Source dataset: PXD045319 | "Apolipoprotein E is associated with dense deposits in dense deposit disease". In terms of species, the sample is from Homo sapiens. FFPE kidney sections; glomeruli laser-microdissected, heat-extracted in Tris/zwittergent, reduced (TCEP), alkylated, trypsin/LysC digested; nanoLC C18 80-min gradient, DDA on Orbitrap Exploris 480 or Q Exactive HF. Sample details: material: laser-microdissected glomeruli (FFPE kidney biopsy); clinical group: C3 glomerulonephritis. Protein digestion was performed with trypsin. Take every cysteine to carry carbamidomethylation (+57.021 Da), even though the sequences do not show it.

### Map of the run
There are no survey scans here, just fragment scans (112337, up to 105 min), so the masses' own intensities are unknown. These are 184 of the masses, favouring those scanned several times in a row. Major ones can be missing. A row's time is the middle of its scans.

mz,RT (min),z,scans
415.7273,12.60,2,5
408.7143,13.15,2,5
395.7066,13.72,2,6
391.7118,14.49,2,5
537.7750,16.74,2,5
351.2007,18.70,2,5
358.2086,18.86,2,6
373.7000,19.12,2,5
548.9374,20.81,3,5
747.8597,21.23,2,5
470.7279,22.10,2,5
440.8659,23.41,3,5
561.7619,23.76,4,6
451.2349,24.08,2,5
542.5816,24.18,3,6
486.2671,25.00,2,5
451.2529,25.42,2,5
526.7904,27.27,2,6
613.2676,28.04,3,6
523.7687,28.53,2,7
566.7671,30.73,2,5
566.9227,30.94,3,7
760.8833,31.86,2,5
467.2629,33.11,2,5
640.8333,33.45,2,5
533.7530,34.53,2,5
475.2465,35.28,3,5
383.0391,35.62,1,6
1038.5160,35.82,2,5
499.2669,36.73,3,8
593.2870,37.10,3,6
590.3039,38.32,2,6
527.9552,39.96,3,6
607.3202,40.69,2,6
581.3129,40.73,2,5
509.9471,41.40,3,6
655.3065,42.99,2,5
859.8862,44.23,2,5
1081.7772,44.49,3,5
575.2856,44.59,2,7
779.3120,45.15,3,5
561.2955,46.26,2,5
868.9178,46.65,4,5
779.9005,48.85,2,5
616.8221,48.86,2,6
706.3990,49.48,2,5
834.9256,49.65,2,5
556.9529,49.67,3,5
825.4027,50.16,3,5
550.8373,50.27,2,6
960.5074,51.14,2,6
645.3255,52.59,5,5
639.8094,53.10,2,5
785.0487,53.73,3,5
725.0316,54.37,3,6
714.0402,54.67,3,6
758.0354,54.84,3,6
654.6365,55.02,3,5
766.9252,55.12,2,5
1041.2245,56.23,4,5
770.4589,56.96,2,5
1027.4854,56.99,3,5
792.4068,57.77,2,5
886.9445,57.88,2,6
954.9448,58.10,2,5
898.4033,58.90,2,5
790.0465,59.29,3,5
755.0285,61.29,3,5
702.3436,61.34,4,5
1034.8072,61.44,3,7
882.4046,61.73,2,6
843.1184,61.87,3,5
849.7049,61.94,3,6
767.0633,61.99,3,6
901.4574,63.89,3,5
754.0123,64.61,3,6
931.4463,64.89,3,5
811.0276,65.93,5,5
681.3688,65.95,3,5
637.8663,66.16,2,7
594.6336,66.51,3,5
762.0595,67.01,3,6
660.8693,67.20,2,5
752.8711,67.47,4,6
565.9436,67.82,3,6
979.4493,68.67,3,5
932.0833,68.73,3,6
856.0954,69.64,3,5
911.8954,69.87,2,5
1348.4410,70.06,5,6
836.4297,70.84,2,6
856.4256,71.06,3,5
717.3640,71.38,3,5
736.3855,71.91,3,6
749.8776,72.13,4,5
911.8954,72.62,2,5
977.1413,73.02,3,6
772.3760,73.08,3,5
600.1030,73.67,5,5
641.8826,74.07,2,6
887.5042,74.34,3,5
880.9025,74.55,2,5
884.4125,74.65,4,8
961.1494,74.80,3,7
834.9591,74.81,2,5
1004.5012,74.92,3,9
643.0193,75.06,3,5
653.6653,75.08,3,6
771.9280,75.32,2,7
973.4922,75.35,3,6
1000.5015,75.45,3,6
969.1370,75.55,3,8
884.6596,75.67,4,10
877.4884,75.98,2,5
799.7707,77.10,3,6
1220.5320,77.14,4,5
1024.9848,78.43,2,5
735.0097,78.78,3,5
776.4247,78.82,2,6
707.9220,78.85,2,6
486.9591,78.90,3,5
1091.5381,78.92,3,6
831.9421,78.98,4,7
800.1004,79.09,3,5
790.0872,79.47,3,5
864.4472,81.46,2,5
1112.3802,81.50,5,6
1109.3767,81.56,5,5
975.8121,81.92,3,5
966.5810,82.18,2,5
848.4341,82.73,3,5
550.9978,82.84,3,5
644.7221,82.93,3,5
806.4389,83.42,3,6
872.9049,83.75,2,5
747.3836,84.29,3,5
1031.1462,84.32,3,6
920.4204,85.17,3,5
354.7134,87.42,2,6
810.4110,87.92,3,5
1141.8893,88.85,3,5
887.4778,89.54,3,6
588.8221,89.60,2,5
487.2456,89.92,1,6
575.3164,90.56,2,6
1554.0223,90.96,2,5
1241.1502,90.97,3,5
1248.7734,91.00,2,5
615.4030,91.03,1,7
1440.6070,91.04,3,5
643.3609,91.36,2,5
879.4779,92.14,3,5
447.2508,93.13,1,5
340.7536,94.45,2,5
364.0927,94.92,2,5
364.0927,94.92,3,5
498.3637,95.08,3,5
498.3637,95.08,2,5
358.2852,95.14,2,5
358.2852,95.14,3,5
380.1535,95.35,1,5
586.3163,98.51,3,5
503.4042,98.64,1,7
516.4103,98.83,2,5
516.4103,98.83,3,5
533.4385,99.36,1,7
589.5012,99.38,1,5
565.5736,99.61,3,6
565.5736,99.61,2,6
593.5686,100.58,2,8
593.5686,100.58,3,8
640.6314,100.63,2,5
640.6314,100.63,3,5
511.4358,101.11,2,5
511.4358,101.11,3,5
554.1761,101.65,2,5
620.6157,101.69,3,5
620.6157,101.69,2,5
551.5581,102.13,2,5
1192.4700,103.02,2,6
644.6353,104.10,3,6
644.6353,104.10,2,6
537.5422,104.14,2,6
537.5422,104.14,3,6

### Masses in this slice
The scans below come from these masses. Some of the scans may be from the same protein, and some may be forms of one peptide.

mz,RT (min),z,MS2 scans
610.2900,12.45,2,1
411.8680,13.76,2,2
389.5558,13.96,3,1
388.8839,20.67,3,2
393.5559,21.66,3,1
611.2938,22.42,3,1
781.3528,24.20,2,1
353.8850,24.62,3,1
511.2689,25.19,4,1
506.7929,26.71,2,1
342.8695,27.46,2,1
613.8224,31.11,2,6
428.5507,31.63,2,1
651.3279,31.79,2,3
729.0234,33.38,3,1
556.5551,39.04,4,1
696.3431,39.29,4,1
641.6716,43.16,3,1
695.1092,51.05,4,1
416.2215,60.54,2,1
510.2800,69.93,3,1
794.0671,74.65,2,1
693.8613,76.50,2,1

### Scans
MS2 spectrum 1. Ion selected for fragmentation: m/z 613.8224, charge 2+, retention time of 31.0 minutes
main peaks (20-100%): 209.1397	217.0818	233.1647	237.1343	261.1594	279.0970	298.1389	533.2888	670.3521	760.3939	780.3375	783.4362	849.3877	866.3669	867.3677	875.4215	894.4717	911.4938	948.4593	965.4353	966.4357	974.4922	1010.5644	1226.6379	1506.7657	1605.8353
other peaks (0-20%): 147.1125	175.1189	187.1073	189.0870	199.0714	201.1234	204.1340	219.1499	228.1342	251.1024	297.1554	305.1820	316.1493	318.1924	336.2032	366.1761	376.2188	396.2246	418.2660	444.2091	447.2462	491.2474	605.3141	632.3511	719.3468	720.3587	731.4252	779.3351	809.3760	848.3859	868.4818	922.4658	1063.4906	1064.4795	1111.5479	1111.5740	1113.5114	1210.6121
Best candidate: DTVQIHDITGK (prob. 0.99)
From: Fibrinogen gamma chain (FGG, P02679)
Fragment assignments:
y1: 147.1125
y2-NH3: 187.1073
a2: 189.0870
b2-H2O: 199.0714
y2: 204.1340
b2: 217.0818
b3-H2O: 298.1389
y3: 305.1820
b3: 316.1493
internal IHD: 366.1761
y4: 418.2660
b4: 444.2091
y8-H2O++: 447.2462
y5: 533.2888
precursor-NH3++: 605.3141
y6: 670.3521
y7: 783.4362
b7: 809.3760
y8-NH3: 894.4717
y8: 911.4938
b8: 922.4658
y9: 1010.5644
precursor: 1226.6379
Looks chimeric with: LFVSGACDASAK (2+), giving b2 261.1594, y4 376.2188, y5 491.2474, y8 779.3351, y9 866.3669, y10 965.4353

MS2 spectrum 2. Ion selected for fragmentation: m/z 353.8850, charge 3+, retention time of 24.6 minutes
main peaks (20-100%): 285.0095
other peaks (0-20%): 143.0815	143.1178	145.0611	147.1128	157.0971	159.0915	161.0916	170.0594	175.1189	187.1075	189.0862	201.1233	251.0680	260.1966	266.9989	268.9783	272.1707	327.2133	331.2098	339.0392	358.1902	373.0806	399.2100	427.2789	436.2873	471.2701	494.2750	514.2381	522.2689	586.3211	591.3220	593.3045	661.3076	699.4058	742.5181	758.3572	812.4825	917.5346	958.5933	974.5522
Best candidate: TSEVK(me)QLIK (prob. 0.35); something else (prob. 0.65)
From: Fibrinogen gamma chain (FGG, P02679), if the peptide is right
Fragment assignments:
y1: 147.1128
a2: 161.0916
b2: 189.0862
y2: 260.1966
y7-H2O++: 427.2789
y7++: 436.2873
y6: 742.5181
y8: 958.5933

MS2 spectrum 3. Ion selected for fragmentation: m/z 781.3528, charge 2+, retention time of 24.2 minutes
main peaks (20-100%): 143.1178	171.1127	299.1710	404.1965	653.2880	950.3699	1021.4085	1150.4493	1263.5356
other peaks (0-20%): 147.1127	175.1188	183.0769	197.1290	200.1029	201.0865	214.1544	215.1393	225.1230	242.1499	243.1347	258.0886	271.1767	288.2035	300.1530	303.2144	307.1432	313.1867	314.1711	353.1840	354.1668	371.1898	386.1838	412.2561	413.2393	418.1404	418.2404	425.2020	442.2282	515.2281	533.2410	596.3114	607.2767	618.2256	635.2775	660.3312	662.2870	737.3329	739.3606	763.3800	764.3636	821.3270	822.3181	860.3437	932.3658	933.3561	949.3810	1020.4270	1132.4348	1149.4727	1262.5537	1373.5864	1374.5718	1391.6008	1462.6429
Best candidate: VAQLEAQCQ(deam)EPCK (prob. 0.85); VAQLEAQ(deam)CQEPCK (prob. 0.10)
The peaks do not settle the modification site.
From: Fibrinogen gamma chain (FGG, P02679)
Fragment assignments, taking the likeliest candidate:
a2: 143.1178
y1: 147.1127
b2: 171.1127
internal EA-H2O: 183.0769
internal AQ: 200.1029
internal EA: 201.0865
internal QL-CO: 214.1544
internal LE-CO: 215.1393
internal LE-H2O: 225.1230
internal QL: 242.1499
internal LE: 243.1347
internal PC: 258.0886
a3: 271.1767
b3: 299.1710
y2: 307.1432
internal AQL: 313.1867
internal LEA: 314.1711
internal QLE-H2O: 353.1840
internal QLE: 371.1898
y3-H2O: 386.1838
y3: 404.1965
b4: 412.2561
internal QCQ(deam): 418.1404
internal AQLE: 442.2282
y4-H2O: 515.2281
y4: 533.2410
y5: 662.2870
y6: 822.3181
y7-H2O: 932.3658
y7: 950.3699
y8: 1021.4085
y9-H2O: 1132.4348
y9: 1150.4493
y10: 1263.5356
y11-H2O: 1373.5864
y11-NH3: 1374.5718
y11: 1391.6008
y12: 1462.6429

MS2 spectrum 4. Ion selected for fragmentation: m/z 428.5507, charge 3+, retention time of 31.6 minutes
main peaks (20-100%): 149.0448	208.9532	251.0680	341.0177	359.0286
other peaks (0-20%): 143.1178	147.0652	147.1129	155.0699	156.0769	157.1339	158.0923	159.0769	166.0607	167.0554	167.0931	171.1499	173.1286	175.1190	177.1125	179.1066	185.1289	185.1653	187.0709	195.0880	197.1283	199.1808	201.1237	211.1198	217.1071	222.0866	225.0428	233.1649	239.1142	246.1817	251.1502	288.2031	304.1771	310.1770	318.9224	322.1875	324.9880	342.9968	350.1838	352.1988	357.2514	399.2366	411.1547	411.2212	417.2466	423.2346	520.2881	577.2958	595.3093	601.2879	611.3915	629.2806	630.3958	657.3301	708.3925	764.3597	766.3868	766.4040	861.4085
Best candidate: THLAPYSD(-h2o)ELR (prob. 0.55); THLAPYS(-h2o)DELR (prob. 0.30)
The peaks do not settle the modification site.
From: Apolipoprotein A-I (APOA1, P02647)
Fragment assignments, taking the likeliest candidate:
y1-NH3: 158.0923
y1: 175.1190
a2: 211.1198
b2: 239.1142
y2: 288.2031
b3: 352.1988
y3-H2O: 399.2366
y3: 417.2466
b4: 423.2346
b5: 520.2881
y5: 601.2879
y6: 764.3597
y7: 861.4085

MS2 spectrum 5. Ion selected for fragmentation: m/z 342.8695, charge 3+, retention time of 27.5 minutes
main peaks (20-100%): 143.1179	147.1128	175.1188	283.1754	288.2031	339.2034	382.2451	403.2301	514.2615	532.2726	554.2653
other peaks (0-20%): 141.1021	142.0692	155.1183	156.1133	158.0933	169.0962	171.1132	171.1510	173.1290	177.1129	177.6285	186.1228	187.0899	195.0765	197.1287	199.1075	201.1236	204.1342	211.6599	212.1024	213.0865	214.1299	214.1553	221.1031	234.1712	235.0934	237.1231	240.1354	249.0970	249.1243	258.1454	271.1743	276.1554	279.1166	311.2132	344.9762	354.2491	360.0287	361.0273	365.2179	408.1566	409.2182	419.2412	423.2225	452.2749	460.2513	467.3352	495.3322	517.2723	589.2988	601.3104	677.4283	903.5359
Best candidate: AK(me)PALEDLR (prob. 0.85); something else (prob. 0.15)
From: Apolipoprotein A-I (APOA1, P02647)
Fragment assignments:
internal PA-CO: 141.1021
y1-NH3: 158.0933
internal PA: 169.0962
y1: 175.1188
b2-NH3: 197.1287
b2: 214.1553
y2-NH3: 271.1743
y2: 288.2031
a4: 354.2491
b4-NH3: 365.2179
b4: 382.2451
y3: 403.2301
a5: 467.3352
b5: 495.3322
y4-H2O: 514.2615
y4: 532.2726

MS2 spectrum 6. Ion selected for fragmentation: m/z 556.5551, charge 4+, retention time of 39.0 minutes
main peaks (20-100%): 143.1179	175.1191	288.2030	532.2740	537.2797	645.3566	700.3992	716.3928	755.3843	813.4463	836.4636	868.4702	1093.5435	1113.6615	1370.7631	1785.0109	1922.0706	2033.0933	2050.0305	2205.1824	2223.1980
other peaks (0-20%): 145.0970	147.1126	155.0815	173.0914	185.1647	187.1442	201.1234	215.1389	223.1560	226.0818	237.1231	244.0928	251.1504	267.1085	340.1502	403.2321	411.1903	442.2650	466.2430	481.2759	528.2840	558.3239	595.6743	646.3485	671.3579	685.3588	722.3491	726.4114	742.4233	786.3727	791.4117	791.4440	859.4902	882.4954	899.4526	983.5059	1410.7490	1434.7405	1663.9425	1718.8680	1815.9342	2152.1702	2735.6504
Best candidate: ATEHLSTLSEKAK(me)PALEDLR (prob. 0.40); ATEHLSTLSEK(me)AKPALEDLR (prob. 0.40); ATEHLSTLSE(me)KAKPALEDLR (prob. 0.05)
The peaks do not settle the modification site.
From: Apolipoprotein A-I (APOA1, P02647)
Fragment assignments, taking the likeliest candidate:
a2: 145.0970
b2-H2O: 155.0815
b2: 173.0914
y1: 175.1191
y2: 288.2030
y3: 403.2321
y17++++: 481.2759
y4: 532.2740
y16+++: 595.6743
y5: 645.3566
y6: 716.3928
b7-H2O: 722.3491
y13++: 742.4233
y7: 813.4463
y15++: 836.4636
y12: 1370.7631
b13: 1410.7490
y16: 1785.0109
y17: 1922.0706
y18-H2O: 2033.0933
y19: 2152.1702
precursor: 2223.1980

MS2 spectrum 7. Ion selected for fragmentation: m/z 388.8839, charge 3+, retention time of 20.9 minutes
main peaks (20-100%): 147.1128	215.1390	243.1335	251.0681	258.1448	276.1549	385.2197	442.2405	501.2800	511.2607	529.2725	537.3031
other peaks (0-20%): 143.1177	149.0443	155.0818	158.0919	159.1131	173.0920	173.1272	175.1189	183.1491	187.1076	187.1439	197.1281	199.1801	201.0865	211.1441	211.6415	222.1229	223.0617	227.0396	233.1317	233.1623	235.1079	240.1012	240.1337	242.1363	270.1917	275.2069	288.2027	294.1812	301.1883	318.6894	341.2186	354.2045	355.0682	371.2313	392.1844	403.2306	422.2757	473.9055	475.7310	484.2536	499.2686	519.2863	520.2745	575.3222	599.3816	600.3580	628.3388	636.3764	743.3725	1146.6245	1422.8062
Best candidate: RLDGSVDFKK (prob. 0.99)
From: Fibrinogen gamma chain (FGG, P02679)
Fragment assignments:
y1: 147.1128
internal SV-CO: 159.1131
internal SV: 187.1076
y3++: 211.6415
b2: 270.1917
y2: 275.2069
y5++: 318.6894
b3: 385.2197
y3: 422.2757
b4: 442.2405
a5: 501.2800
b5-H2O: 511.2607
y4-NH3: 520.2745
b5: 529.2725
y4: 537.3031
b6: 628.3388
y5: 636.3764
b7: 743.3725

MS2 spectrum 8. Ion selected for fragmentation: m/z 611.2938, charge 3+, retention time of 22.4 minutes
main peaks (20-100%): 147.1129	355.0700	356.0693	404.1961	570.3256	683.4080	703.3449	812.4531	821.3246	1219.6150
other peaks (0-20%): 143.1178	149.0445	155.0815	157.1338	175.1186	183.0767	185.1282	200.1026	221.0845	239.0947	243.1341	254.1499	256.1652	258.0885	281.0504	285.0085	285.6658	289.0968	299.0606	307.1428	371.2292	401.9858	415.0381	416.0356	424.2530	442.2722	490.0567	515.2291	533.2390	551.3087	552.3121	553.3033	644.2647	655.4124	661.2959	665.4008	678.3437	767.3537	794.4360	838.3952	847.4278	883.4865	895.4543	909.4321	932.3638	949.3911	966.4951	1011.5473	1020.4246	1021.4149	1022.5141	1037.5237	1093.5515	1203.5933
Compared with scan 3, the neutral mass is about 270.17 Da heavier. The peaks in common include scan 3's y1, y2, y3 and y4.
Best candidate: EK(me)VAQLEAQCQEPCK (prob. 0.80); E(me)KVAQLEAQCQEPCK (prob. 0.10)
The peaks do not settle the modification site.
From: Fibrinogen gamma chain (FGG, P02679)
Fragment assignments, taking the likeliest candidate:
y1: 147.1129
b2-H2O: 254.1499
b5++: 285.6658
y2: 307.1428
b3: 371.2292
y3: 404.1961
b4-H2O: 424.2530
y4-H2O: 515.2291
y4: 533.2390
b5-H2O: 552.3121
b5-NH3: 553.3033
b5: 570.3256
y5-NH3: 644.2647
a6: 655.4124
y5: 661.2959
b6-H2O: 665.4008
b6: 683.4080
b7-H2O: 794.4360
b7: 812.4531
y6: 821.3246
b8: 883.4865
y7-NH3: 932.3638
y7: 949.3911
b9: 1011.5473
y8: 1020.4246

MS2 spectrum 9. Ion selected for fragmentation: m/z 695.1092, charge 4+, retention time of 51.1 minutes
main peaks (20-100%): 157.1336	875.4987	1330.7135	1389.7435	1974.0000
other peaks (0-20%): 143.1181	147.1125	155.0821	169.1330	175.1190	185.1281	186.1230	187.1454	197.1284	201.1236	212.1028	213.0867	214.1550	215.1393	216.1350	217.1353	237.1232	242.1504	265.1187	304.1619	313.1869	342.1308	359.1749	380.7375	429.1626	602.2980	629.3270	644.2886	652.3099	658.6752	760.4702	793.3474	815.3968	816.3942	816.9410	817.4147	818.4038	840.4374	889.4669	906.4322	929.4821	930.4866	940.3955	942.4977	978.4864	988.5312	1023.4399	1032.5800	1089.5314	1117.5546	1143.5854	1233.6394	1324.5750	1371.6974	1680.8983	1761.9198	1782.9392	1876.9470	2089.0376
Best candidate: AIQLTYNPDESSKPNMIDAATLK(me)SR (prob. 0.35); something else (prob. 0.65)
From: Fibrinogen gamma chain (FGG, P02679), if the peptide is right
Fragment assignments:
a2: 157.1336
y1: 175.1190
b2: 185.1281
internal LT-CO: 187.1454
internal LT-H2O: 197.1284
internal NP: 212.1028
internal PD: 213.0867
internal IQ-CO: 214.1550
internal LT: 215.1393
internal SK: 216.1350
internal TY-CO: 237.1232
internal IQ: 242.1504
internal TY: 265.1187
b3: 313.1869
internal PDE: 342.1308
internal NMI: 359.1749
y7++: 380.7375
internal PDES: 429.1626
internal PDESSK: 644.2886
y18+++: 658.6752
y7: 760.4702
y15++: 816.9410
y8: 875.4987
y12: 1330.7135
y16: 1761.9198
y17: 1876.9470
y18: 1974.0000

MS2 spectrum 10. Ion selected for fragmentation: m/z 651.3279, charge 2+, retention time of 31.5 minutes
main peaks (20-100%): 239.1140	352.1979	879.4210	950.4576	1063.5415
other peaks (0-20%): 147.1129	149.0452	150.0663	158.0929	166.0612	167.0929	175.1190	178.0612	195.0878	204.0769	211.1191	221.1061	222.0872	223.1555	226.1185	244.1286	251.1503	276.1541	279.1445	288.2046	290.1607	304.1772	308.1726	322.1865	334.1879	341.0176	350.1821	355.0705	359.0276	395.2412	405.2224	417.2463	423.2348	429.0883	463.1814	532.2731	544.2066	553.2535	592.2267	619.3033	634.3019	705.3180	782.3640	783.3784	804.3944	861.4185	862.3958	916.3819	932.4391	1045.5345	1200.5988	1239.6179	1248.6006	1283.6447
Best candidate: THLAPYSDELR (prob. 0.99)
From: Apolipoprotein A-I (APOA1, P02647)
Fragment assignments:
y1-NH3: 158.0929
y1: 175.1190
a2: 211.1191
b2-H2O: 221.1061
internal HL-CO: 223.1555
b2: 239.1140
internal HL: 251.1503
y2: 288.2046
internal HLA: 322.1865
b3-H2O: 334.1879
b3: 352.1979
a4: 395.2412
b4-H2O: 405.2224
y3: 417.2463
b4: 423.2348
internal PYSD: 463.1814
y4: 532.2731
internal PYSDE: 592.2267
y5: 619.3033
y6: 782.3640
y7-NH3: 862.3958
y7: 879.4210
y8-H2O: 932.4391
y8: 950.4576
y9-H2O: 1045.5345
y9: 1063.5415
y10: 1200.5988

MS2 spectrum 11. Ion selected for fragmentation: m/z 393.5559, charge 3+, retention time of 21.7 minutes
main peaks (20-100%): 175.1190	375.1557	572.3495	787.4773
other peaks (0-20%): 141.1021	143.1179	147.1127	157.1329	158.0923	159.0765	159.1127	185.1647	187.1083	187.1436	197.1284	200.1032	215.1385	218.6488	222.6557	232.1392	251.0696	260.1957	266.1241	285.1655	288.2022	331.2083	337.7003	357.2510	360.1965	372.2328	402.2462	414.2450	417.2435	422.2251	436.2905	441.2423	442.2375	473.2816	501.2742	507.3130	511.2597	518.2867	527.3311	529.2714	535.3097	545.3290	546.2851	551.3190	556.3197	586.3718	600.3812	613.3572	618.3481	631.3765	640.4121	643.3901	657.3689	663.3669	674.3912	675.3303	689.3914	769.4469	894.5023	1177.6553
Best candidate: RLDGSVDFK(me)K (prob. 0.35); something else (prob. 0.65)
From: Fibrinogen gamma chain (FGG, P02679), if the peptide is right
Fragment assignments:
y1: 147.1127
y3++: 218.6488
a4: 414.2450
y3: 436.2905
b4: 442.2375
a5: 501.2742
b5-H2O: 511.2597
b5: 529.2714
y4: 551.3190

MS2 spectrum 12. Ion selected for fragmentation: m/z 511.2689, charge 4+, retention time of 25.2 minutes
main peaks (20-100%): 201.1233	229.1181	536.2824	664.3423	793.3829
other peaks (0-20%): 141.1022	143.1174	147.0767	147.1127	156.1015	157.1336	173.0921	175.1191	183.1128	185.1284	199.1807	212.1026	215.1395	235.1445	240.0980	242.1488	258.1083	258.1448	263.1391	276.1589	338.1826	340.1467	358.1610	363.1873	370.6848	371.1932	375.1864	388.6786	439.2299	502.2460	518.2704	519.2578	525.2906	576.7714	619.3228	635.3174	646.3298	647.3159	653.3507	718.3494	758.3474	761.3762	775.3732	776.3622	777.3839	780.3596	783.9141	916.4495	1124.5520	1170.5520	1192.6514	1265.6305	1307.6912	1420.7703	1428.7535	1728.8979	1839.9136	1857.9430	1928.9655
Best candidate: LAEYHAK(me)ATEHLSTLSEK (prob. 0.65); LAEYHAKATE(me)HLSTLSEK (prob. 0.10); something else (prob. 0.25)
The peaks do not settle the modification site.
From: Apolipoprotein A-I (APOA1, P02647), if the peptide is right
Fragment assignments, taking the likeliest candidate:
y1: 147.1127
a2: 157.1336
y3-H2O++: 173.0921
b2: 185.1284
y2-H2O: 258.1448
y2: 276.1589
internal HLS: 338.1826
y3: 363.1873
internal HLST: 439.2299
y6-H2O: 646.3298
y6-NH3: 647.3159
y6: 664.3423
b14-NH3++: 775.3732
b14++: 783.9141
b11: 1265.6305
y13: 1428.7535
y15: 1728.8979
y16-H2O: 1839.9136
y16: 1857.9430
y17: 1928.9655

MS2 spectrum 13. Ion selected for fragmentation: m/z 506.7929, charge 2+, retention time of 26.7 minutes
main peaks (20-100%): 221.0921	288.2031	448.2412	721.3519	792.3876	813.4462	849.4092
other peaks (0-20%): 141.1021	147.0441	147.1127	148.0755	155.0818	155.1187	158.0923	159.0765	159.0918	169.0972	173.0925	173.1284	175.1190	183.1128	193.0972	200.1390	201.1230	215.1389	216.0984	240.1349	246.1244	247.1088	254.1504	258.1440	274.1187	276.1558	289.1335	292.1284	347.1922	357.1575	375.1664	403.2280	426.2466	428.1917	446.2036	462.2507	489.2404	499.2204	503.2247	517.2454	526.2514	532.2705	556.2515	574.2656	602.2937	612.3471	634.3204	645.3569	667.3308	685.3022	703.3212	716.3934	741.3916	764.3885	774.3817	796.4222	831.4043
Compared with scan 5, this peptide measures about 14.02 Da lighter. The peaks in common include scan 5's y1, y2, y3 and y4. Moved by the same mass: scan 5's b2 to 200.1390.
Best candidate: AKPALEDLR (prob. 0.99)
From: Apolipoprotein A-I (APOA1, P02647)
Fragment assignments:
y1-NH3: 158.0923
y1: 175.1190
b2-NH3: 183.1128
b2: 200.1390
y2: 288.2031
y3: 403.2280
internal PALED: 526.2514
y4: 532.2705
y5: 645.3569
y6: 716.3934
y7-NH3: 796.4222
y7: 813.4462
Looks chimeric with: YGASWTAEK (2+), giving y1 147.1127, b2 221.0921, y2 276.1558, b3 292.1284, y3 347.1922, y4 448.2412, y5 634.3204, y6 721.3519, y7 792.3876, y8 849.4092

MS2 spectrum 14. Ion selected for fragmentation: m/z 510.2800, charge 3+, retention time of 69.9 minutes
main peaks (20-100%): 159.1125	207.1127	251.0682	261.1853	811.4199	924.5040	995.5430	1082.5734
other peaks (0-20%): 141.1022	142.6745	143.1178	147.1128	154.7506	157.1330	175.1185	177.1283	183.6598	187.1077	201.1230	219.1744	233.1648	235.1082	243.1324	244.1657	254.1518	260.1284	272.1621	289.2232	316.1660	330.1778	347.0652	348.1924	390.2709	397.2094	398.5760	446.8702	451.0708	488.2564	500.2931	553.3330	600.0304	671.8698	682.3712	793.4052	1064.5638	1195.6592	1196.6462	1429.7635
Best candidate: VSFLSALEEYTK(me)K (prob. 0.85); something else (prob. 0.15)
From: Apolipoprotein A-I (APOA1, P02647)
Fragment assignments:
y1: 147.1128
a2: 159.1125
b2: 187.1077
internal LS: 201.1230
internal SF-CO: 207.1127
internal SF: 235.1082
internal LE: 243.1324
internal TK(me): 244.1657
internal LSA-H2O: 254.1518
internal LSA: 272.1621
y2: 289.2232
b3-H2O: 316.1660
internal SFL: 348.1924
y3: 390.2709
y6-H2O++: 397.2094
y4: 553.3330
y11++: 671.8698
y5: 682.3712
y6-H2O: 793.4052
y6: 811.4199
y7: 924.5040
y8: 995.5430
y9-H2O: 1064.5638
y9: 1082.5734
y10: 1195.6592
y12: 1429.7635

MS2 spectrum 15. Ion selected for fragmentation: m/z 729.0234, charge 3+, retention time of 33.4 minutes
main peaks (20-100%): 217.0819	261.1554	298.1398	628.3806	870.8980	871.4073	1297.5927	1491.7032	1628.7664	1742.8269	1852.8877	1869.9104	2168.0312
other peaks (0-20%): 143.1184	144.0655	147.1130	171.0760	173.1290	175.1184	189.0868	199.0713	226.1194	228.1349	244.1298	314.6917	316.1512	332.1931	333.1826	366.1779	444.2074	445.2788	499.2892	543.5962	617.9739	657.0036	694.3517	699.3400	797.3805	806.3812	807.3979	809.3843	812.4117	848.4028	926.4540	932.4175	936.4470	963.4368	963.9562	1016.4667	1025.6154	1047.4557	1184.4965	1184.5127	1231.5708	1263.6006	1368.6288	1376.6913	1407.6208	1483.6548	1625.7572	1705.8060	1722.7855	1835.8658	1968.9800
Compared with scan 1, the neutral mass is about 958.42 Da heavier. Recurring here: scan 1's b2, b3, b4, b7 and y1. Moved by the same mass: that scan's y3 to 1263.6006 (y11 here), y4 to 1376.6913 (y12 here), y5 to 1491.7032 (y13 here), y6 to 1628.7664 (y14 here), y8 to 1869.9104 (y16 here).
Best candidate: DTVQIHDITGK(me)DCQDIANK (prob. 0.85); something else (prob. 0.15)
From: Fibrinogen gamma chain (FGG, P02679)
Fragment assignments:
y1: 147.1130
a2: 189.0868
b2-H2O: 199.0713
b2: 217.0819
internal VQ: 228.1349
y2-NH3: 244.1298
y2: 261.1554
b3-H2O: 298.1398
b3: 316.1512
y3: 332.1931
internal IHD: 366.1779
b4: 444.2074
y4: 445.2788
y17+++: 657.0036
b6: 694.3517
y14-NH3++: 806.3812
b7: 809.3843
y7: 848.4028
b15++: 870.8980
b15++ isotope: 871.4073
y16-H2O++: 926.4540
y11: 1263.6006
y12: 1376.6913
y13: 1491.7032
b14: 1625.7572
y14: 1628.7664
b15-H2O: 1722.7855
b16-H2O: 1835.8658
y16-NH3: 1852.8877
y16: 1869.9104
y17: 1968.9800

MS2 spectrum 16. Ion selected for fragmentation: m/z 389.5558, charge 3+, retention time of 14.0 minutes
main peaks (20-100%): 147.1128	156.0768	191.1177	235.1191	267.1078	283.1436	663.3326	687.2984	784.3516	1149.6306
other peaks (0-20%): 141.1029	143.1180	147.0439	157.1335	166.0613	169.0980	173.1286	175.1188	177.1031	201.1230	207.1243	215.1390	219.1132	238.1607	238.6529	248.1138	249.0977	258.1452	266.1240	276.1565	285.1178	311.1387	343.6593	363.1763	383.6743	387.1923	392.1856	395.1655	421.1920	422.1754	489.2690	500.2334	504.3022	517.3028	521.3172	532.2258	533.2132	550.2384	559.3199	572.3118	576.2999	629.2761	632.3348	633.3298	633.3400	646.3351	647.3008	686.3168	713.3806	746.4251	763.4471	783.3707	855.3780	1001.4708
Best candidate: QK(me)LHELQEK (prob. 0.35); something else (prob. 0.65)
From: Apolipoprotein A-I (APOA1, P02647), if the peptide is right
Fragment assignments:
y1: 147.1128
y2-H2O: 258.1452
y2: 276.1565
y3-NH3: 387.1923
b4-NH3: 504.3022
y4: 517.3028
b4: 521.3172
b5-NH3: 633.3400
y5: 646.3351
b6-NH3: 746.4251
b6: 763.4471

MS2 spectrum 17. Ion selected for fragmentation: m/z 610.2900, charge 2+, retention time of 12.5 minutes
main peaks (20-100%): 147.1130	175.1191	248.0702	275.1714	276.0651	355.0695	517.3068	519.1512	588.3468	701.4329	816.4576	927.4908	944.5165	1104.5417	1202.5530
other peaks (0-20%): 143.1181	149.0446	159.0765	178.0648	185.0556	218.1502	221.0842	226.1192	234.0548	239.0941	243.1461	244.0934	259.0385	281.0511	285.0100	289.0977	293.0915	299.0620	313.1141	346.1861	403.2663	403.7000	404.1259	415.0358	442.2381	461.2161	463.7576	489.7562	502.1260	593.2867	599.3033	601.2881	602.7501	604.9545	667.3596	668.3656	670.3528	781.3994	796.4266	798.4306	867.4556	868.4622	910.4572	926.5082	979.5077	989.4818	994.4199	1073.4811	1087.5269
Best candidate: DCQDIANKGAK (prob. 0.99)
From: Fibrinogen gamma chain (FGG, P02679)
Fragment assignments:
y1: 147.1130
y2: 218.1502
internal NK: 243.1461
internal QD: 244.0934
a2: 248.0702
y3: 275.1714
b2: 276.0651
internal CQ: 289.0977
y4: 403.2663
b3: 404.1259
y9-H2O++: 463.7576
b4-NH3: 502.1260
y5: 517.3068
b4: 519.1512
y6: 588.3468
precursor-H2O++: 601.2881
y7: 701.4329
y8: 816.4576
y9-H2O: 926.5082
y9-NH3: 927.4908
y9: 944.5165
y10-NH3: 1087.5269
y10: 1104.5417

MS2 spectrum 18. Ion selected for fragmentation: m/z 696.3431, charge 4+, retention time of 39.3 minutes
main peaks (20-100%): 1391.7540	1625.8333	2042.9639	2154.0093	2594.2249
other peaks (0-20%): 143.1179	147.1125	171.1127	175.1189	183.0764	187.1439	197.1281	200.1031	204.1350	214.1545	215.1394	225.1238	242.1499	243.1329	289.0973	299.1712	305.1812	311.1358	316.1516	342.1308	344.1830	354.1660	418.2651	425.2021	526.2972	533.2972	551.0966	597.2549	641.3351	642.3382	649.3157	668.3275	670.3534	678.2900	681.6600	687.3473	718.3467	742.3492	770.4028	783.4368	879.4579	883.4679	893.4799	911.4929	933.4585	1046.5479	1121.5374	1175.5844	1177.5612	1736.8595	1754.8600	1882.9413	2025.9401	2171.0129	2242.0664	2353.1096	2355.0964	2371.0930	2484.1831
Relative to scan 1, this peptide measures about 1555.71 Da heavier. Recurring here: that scan's y1, y2, y3, y4, y5, y6, y7 and y8.
Best candidate: VAQLEAQCQEPCK(me)DTVQIHDITGK (prob. 0.75); VAQLEAQCQEPCKD(me)TVQIHDITGK (prob. 0.10); something else (prob. 0.15)
The peaks do not settle the modification site.
From: Fibrinogen gamma chain (FGG, P02679)
Fragment assignments, taking the likeliest candidate:
a2: 143.1179
y1: 147.1125
b2: 171.1127
internal IT-CO: 187.1439
internal IT-H2O: 197.1281
internal AQ: 200.1031
y2: 204.1350
internal QL-CO: 214.1545
internal IT: 215.1394
internal LE-H2O: 225.1238
internal QL: 242.1499
internal LE: 243.1329
internal QC: 289.0973
b3: 299.1712
y3: 305.1812
internal DTV: 316.1516
y4: 418.2651
y5: 533.2972
y6: 670.3534
y17+++: 681.6600
y7: 783.4368
y8-H2O: 893.4799
y8: 911.4929
y16-NH3++: 933.4585
y19++: 1121.5374
y14: 1625.8333
y15-H2O: 1736.8595
y15: 1754.8600
y16: 1882.9413
y17-NH3: 2025.9401
y17: 2042.9639
y18-NH3: 2154.0093
y18: 2171.0129
y19: 2242.0664
y20-H2O: 2353.1096
y20: 2371.0930
y21: 2484.1831
y22-H2O: 2594.2249

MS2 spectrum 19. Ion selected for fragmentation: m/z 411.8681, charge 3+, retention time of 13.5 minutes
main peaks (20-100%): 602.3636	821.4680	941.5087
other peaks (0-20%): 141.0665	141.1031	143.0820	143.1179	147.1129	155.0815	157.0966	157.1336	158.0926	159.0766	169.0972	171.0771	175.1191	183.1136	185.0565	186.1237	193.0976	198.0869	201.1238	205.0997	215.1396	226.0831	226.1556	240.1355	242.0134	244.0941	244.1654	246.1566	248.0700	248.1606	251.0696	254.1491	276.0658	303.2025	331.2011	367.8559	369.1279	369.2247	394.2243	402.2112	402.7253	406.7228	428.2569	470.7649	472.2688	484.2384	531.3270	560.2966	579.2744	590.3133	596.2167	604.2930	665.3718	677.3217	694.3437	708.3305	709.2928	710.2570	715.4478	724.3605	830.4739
Relative to scan 17, this peptide measures about 14.02 Da heavier. Recurring here: that scan's b2 and y1. Shifted by that mass: that scan's y5 to 531.3270, y6 to 602.3636, y7 to 715.4478, y8 to 830.4739.
Best candidate: DCQDIANK(me)GAK (prob. 0.80); DCQDIANKGAK(me) (prob. 0.05); something else (prob. 0.15)
The peaks do not settle the modification site.
From: Fibrinogen gamma chain (FGG, P02679)
Fragment assignments, taking the likeliest candidate:
y1: 147.1129
y2-NH3: 201.1238
a2: 248.0700
b2: 276.0658
y9-H2O++: 470.7649
y5: 531.3270
y6: 602.3636
y7: 715.4478
y8: 830.4739
y9-NH3: 941.5087

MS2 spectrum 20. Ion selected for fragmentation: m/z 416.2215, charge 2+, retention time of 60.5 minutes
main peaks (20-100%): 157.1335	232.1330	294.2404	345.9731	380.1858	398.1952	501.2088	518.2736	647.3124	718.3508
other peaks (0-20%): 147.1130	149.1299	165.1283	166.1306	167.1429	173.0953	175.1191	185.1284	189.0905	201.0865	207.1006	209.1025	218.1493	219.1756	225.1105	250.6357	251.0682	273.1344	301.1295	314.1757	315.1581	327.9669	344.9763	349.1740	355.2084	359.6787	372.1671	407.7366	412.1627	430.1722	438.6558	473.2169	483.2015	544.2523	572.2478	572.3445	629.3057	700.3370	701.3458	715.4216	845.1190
Best candidate: LAEYHAK (prob. 0.99)
From: Apolipoprotein A-I (APOA1, P02647)
Fragment assignments:
y1: 147.1130
a2: 157.1335
b2: 185.1284
y2: 218.1493
y5-H2O++: 315.1581
y3: 355.2084
y6++: 359.6787
internal YHA: 372.1671
internal EYH-H2O: 412.1627
internal EYH: 430.1722
internal AEYH: 501.2088
y4: 518.2736
y5-H2O: 629.3057
y5: 647.3124
y6-H2O: 700.3370
y6: 718.3508

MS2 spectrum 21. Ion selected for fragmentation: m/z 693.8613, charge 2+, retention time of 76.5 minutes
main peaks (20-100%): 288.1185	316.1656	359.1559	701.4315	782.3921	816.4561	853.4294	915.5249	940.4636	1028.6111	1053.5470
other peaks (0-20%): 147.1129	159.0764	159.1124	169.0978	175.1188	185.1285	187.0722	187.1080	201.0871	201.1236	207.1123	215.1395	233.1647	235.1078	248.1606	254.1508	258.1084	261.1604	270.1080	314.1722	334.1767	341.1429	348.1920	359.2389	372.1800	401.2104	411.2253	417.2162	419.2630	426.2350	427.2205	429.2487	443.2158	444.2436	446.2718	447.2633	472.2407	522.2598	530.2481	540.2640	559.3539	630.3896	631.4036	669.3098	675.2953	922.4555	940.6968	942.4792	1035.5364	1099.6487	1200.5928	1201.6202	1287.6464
Compared with scan 14, the neutral mass is about 142.11 Da lighter. Shared peaks include scan 14's b2 and y1. Shifted by that mass: scan 14's y3 to 248.1606 (y2 here), y4 to 411.2253 (y3 here), y5 to 540.2640 (y4 here), y6 to 669.3098 (y5 here), y7 to 782.3921 (y6 here).
Best candidate: VSFLSALEEYTK (prob. 0.99)
From: Apolipoprotein A-I (APOA1, P02647)
Fragment assignments:
y1: 147.1129
internal SA: 159.0764
a2: 159.1124
b2-H2O: 169.0978
internal AL: 185.1285
b2: 187.1080
internal LS: 201.1236
internal SF-CO: 207.1123
internal FL-CO: 233.1647
internal SF: 235.1078
y2: 248.1606
internal FL: 261.1604
internal ALE: 314.1722
b3-H2O: 316.1656
b3: 334.1767
internal SFL: 348.1920
y3: 411.2253
a4: 419.2630
y7++: 427.2205
b4-H2O: 429.2487
internal ALEE: 443.2158
b4: 447.2633
y4-H2O: 522.2598
y4: 540.2640
y5: 669.3098
y6: 782.3921
y7: 853.4294
y8-H2O: 922.4555
y8: 940.4636
y9-H2O: 1035.5364
y9: 1053.5470
y11: 1287.6464

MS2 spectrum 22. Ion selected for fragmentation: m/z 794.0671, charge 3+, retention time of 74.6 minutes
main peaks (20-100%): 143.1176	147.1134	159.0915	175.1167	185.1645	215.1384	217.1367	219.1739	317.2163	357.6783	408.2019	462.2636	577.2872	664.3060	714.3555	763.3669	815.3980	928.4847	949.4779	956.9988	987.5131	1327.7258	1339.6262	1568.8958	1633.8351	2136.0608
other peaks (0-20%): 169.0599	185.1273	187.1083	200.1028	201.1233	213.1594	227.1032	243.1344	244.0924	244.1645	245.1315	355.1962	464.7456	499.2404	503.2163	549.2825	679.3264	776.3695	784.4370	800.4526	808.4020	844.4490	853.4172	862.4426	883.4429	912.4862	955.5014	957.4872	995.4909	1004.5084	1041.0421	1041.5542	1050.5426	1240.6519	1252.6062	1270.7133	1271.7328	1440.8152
Best candidate: MLEEIMK(me)YEASILTHDSSIR (prob. 0.75); MLEEIMKYE(me)ASILTHDSSIR (prob. 0.10); something else (prob. 0.15)
The peaks do not settle the modification site.
From: Fibrinogen gamma chain (FGG, P02679)
Fragment assignments, taking the likeliest candidate:
y1: 175.1167
internal SI: 201.1233
internal LT: 215.1384
a2: 217.1367
internal LE: 243.1344
b2: 245.1315
y6++: 357.6783
y7++: 408.2019
y4: 462.2636
y8++: 464.7456
b4: 503.2163
y5: 577.2872
y6: 714.3555
y7: 815.3980
y8: 928.4847
y17-NH3++: 995.4909
y9: 1041.5542
b10: 1252.6062
b11: 1339.6262
y14: 1633.8351
y18: 2136.0608

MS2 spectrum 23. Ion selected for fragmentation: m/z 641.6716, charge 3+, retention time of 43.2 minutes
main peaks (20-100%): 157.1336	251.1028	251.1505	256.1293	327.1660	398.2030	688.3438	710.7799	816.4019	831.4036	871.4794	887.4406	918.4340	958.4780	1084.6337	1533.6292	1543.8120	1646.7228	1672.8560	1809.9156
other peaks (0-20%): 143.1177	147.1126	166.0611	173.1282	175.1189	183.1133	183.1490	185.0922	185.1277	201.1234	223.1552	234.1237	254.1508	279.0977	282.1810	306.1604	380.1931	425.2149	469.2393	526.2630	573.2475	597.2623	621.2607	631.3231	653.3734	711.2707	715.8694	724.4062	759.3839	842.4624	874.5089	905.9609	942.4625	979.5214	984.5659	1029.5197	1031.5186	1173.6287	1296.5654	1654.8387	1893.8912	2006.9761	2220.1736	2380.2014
Best candidate: LHELQEK(me)LSPLGEEMR (prob. 0.90)
From: Apolipoprotein A-I (APOA1, P02647)
Fragment assignments:
y1: 175.1189
a2: 223.1552
b2: 251.1505
y2: 306.1604
b3: 380.1931
y5: 621.2607
y12++: 715.8694
y7: 831.4036
y8: 918.4340
y9: 1031.5186
y10: 1173.6287
y13: 1543.8120
y14-H2O: 1654.8387
y14: 1672.8560
y15: 1809.9156

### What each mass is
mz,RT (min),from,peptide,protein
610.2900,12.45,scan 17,DCQDIANKGAK,FGG
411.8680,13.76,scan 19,DCQDIANK(me)GAK (site uncertain),FGG
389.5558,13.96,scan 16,QK(me)LHELQEK (only a guess),"APOA1, if the peptide is right"
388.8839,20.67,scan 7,RLDGSVDFKK,FGG
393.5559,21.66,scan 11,RLDGSVDFK(me)K (only a guess),"FGG, if the peptide is right"
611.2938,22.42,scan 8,EK(me)VAQLEAQCQEPCK (site uncertain),FGG
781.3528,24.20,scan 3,VAQLEAQCQ(deam)EPCK (site uncertain),FGG
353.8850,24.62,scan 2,TSEVK(me)QLIK (only a guess),"FGG, if the peptide is right"
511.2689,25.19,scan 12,LAEYHAK(me)ATEHLSTLSEK (uncertain),"APOA1, if the peptide is right"
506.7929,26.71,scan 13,AKPALEDLR,APOA1
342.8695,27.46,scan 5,AK(me)PALEDLR,APOA1
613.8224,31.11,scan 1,DTVQIHDITGK,FGG
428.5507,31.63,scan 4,THLAPYSD(-h2o)ELR (site uncertain),APOA1
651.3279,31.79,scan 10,THLAPYSDELR,APOA1
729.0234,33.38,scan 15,DTVQIHDITGK(me)DCQDIANK,FGG
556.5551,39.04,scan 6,ATEHLSTLSEKAK(me)PALEDLR (site uncertain),APOA1
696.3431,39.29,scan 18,VAQLEAQCQEPCK(me)DTVQIHDITGK (site uncertain),FGG
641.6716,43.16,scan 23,LHELQEK(me)LSPLGEEMR,APOA1
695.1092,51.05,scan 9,AIQLTYNPDESSKPNMIDAATLK(me)SR (only a guess),"FGG, if the peptide is right"
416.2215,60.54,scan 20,LAEYHAK,APOA1
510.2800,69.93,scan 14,VSFLSALEEYTK(me)K,APOA1
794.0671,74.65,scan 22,MLEEIMK(me)YEASILTHDSSIR (site uncertain),FGG
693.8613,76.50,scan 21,VSFLSALEEYTK,APOA1

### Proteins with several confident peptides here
- Scans 1, 3, 7, 8, 15, 17, 18, 19 and 22: 8 peptides of Fibrinogen gamma chain (FGG, P02679). These scans cover residues 115-134, 152-188 and 223-232 of its 453 residues. Scans 2, 9 and 11 may belong here too.
- Scans 4, 5, 6, 10, 13, 14, 20, 21 and 23: 7 peptides of Apolipoprotein A-I (APOA1, P02647). These scans cover residues 158-173, 185-195, 213-239 and 251-263 of its 267 residues. Scans 12 and 16 may belong here too.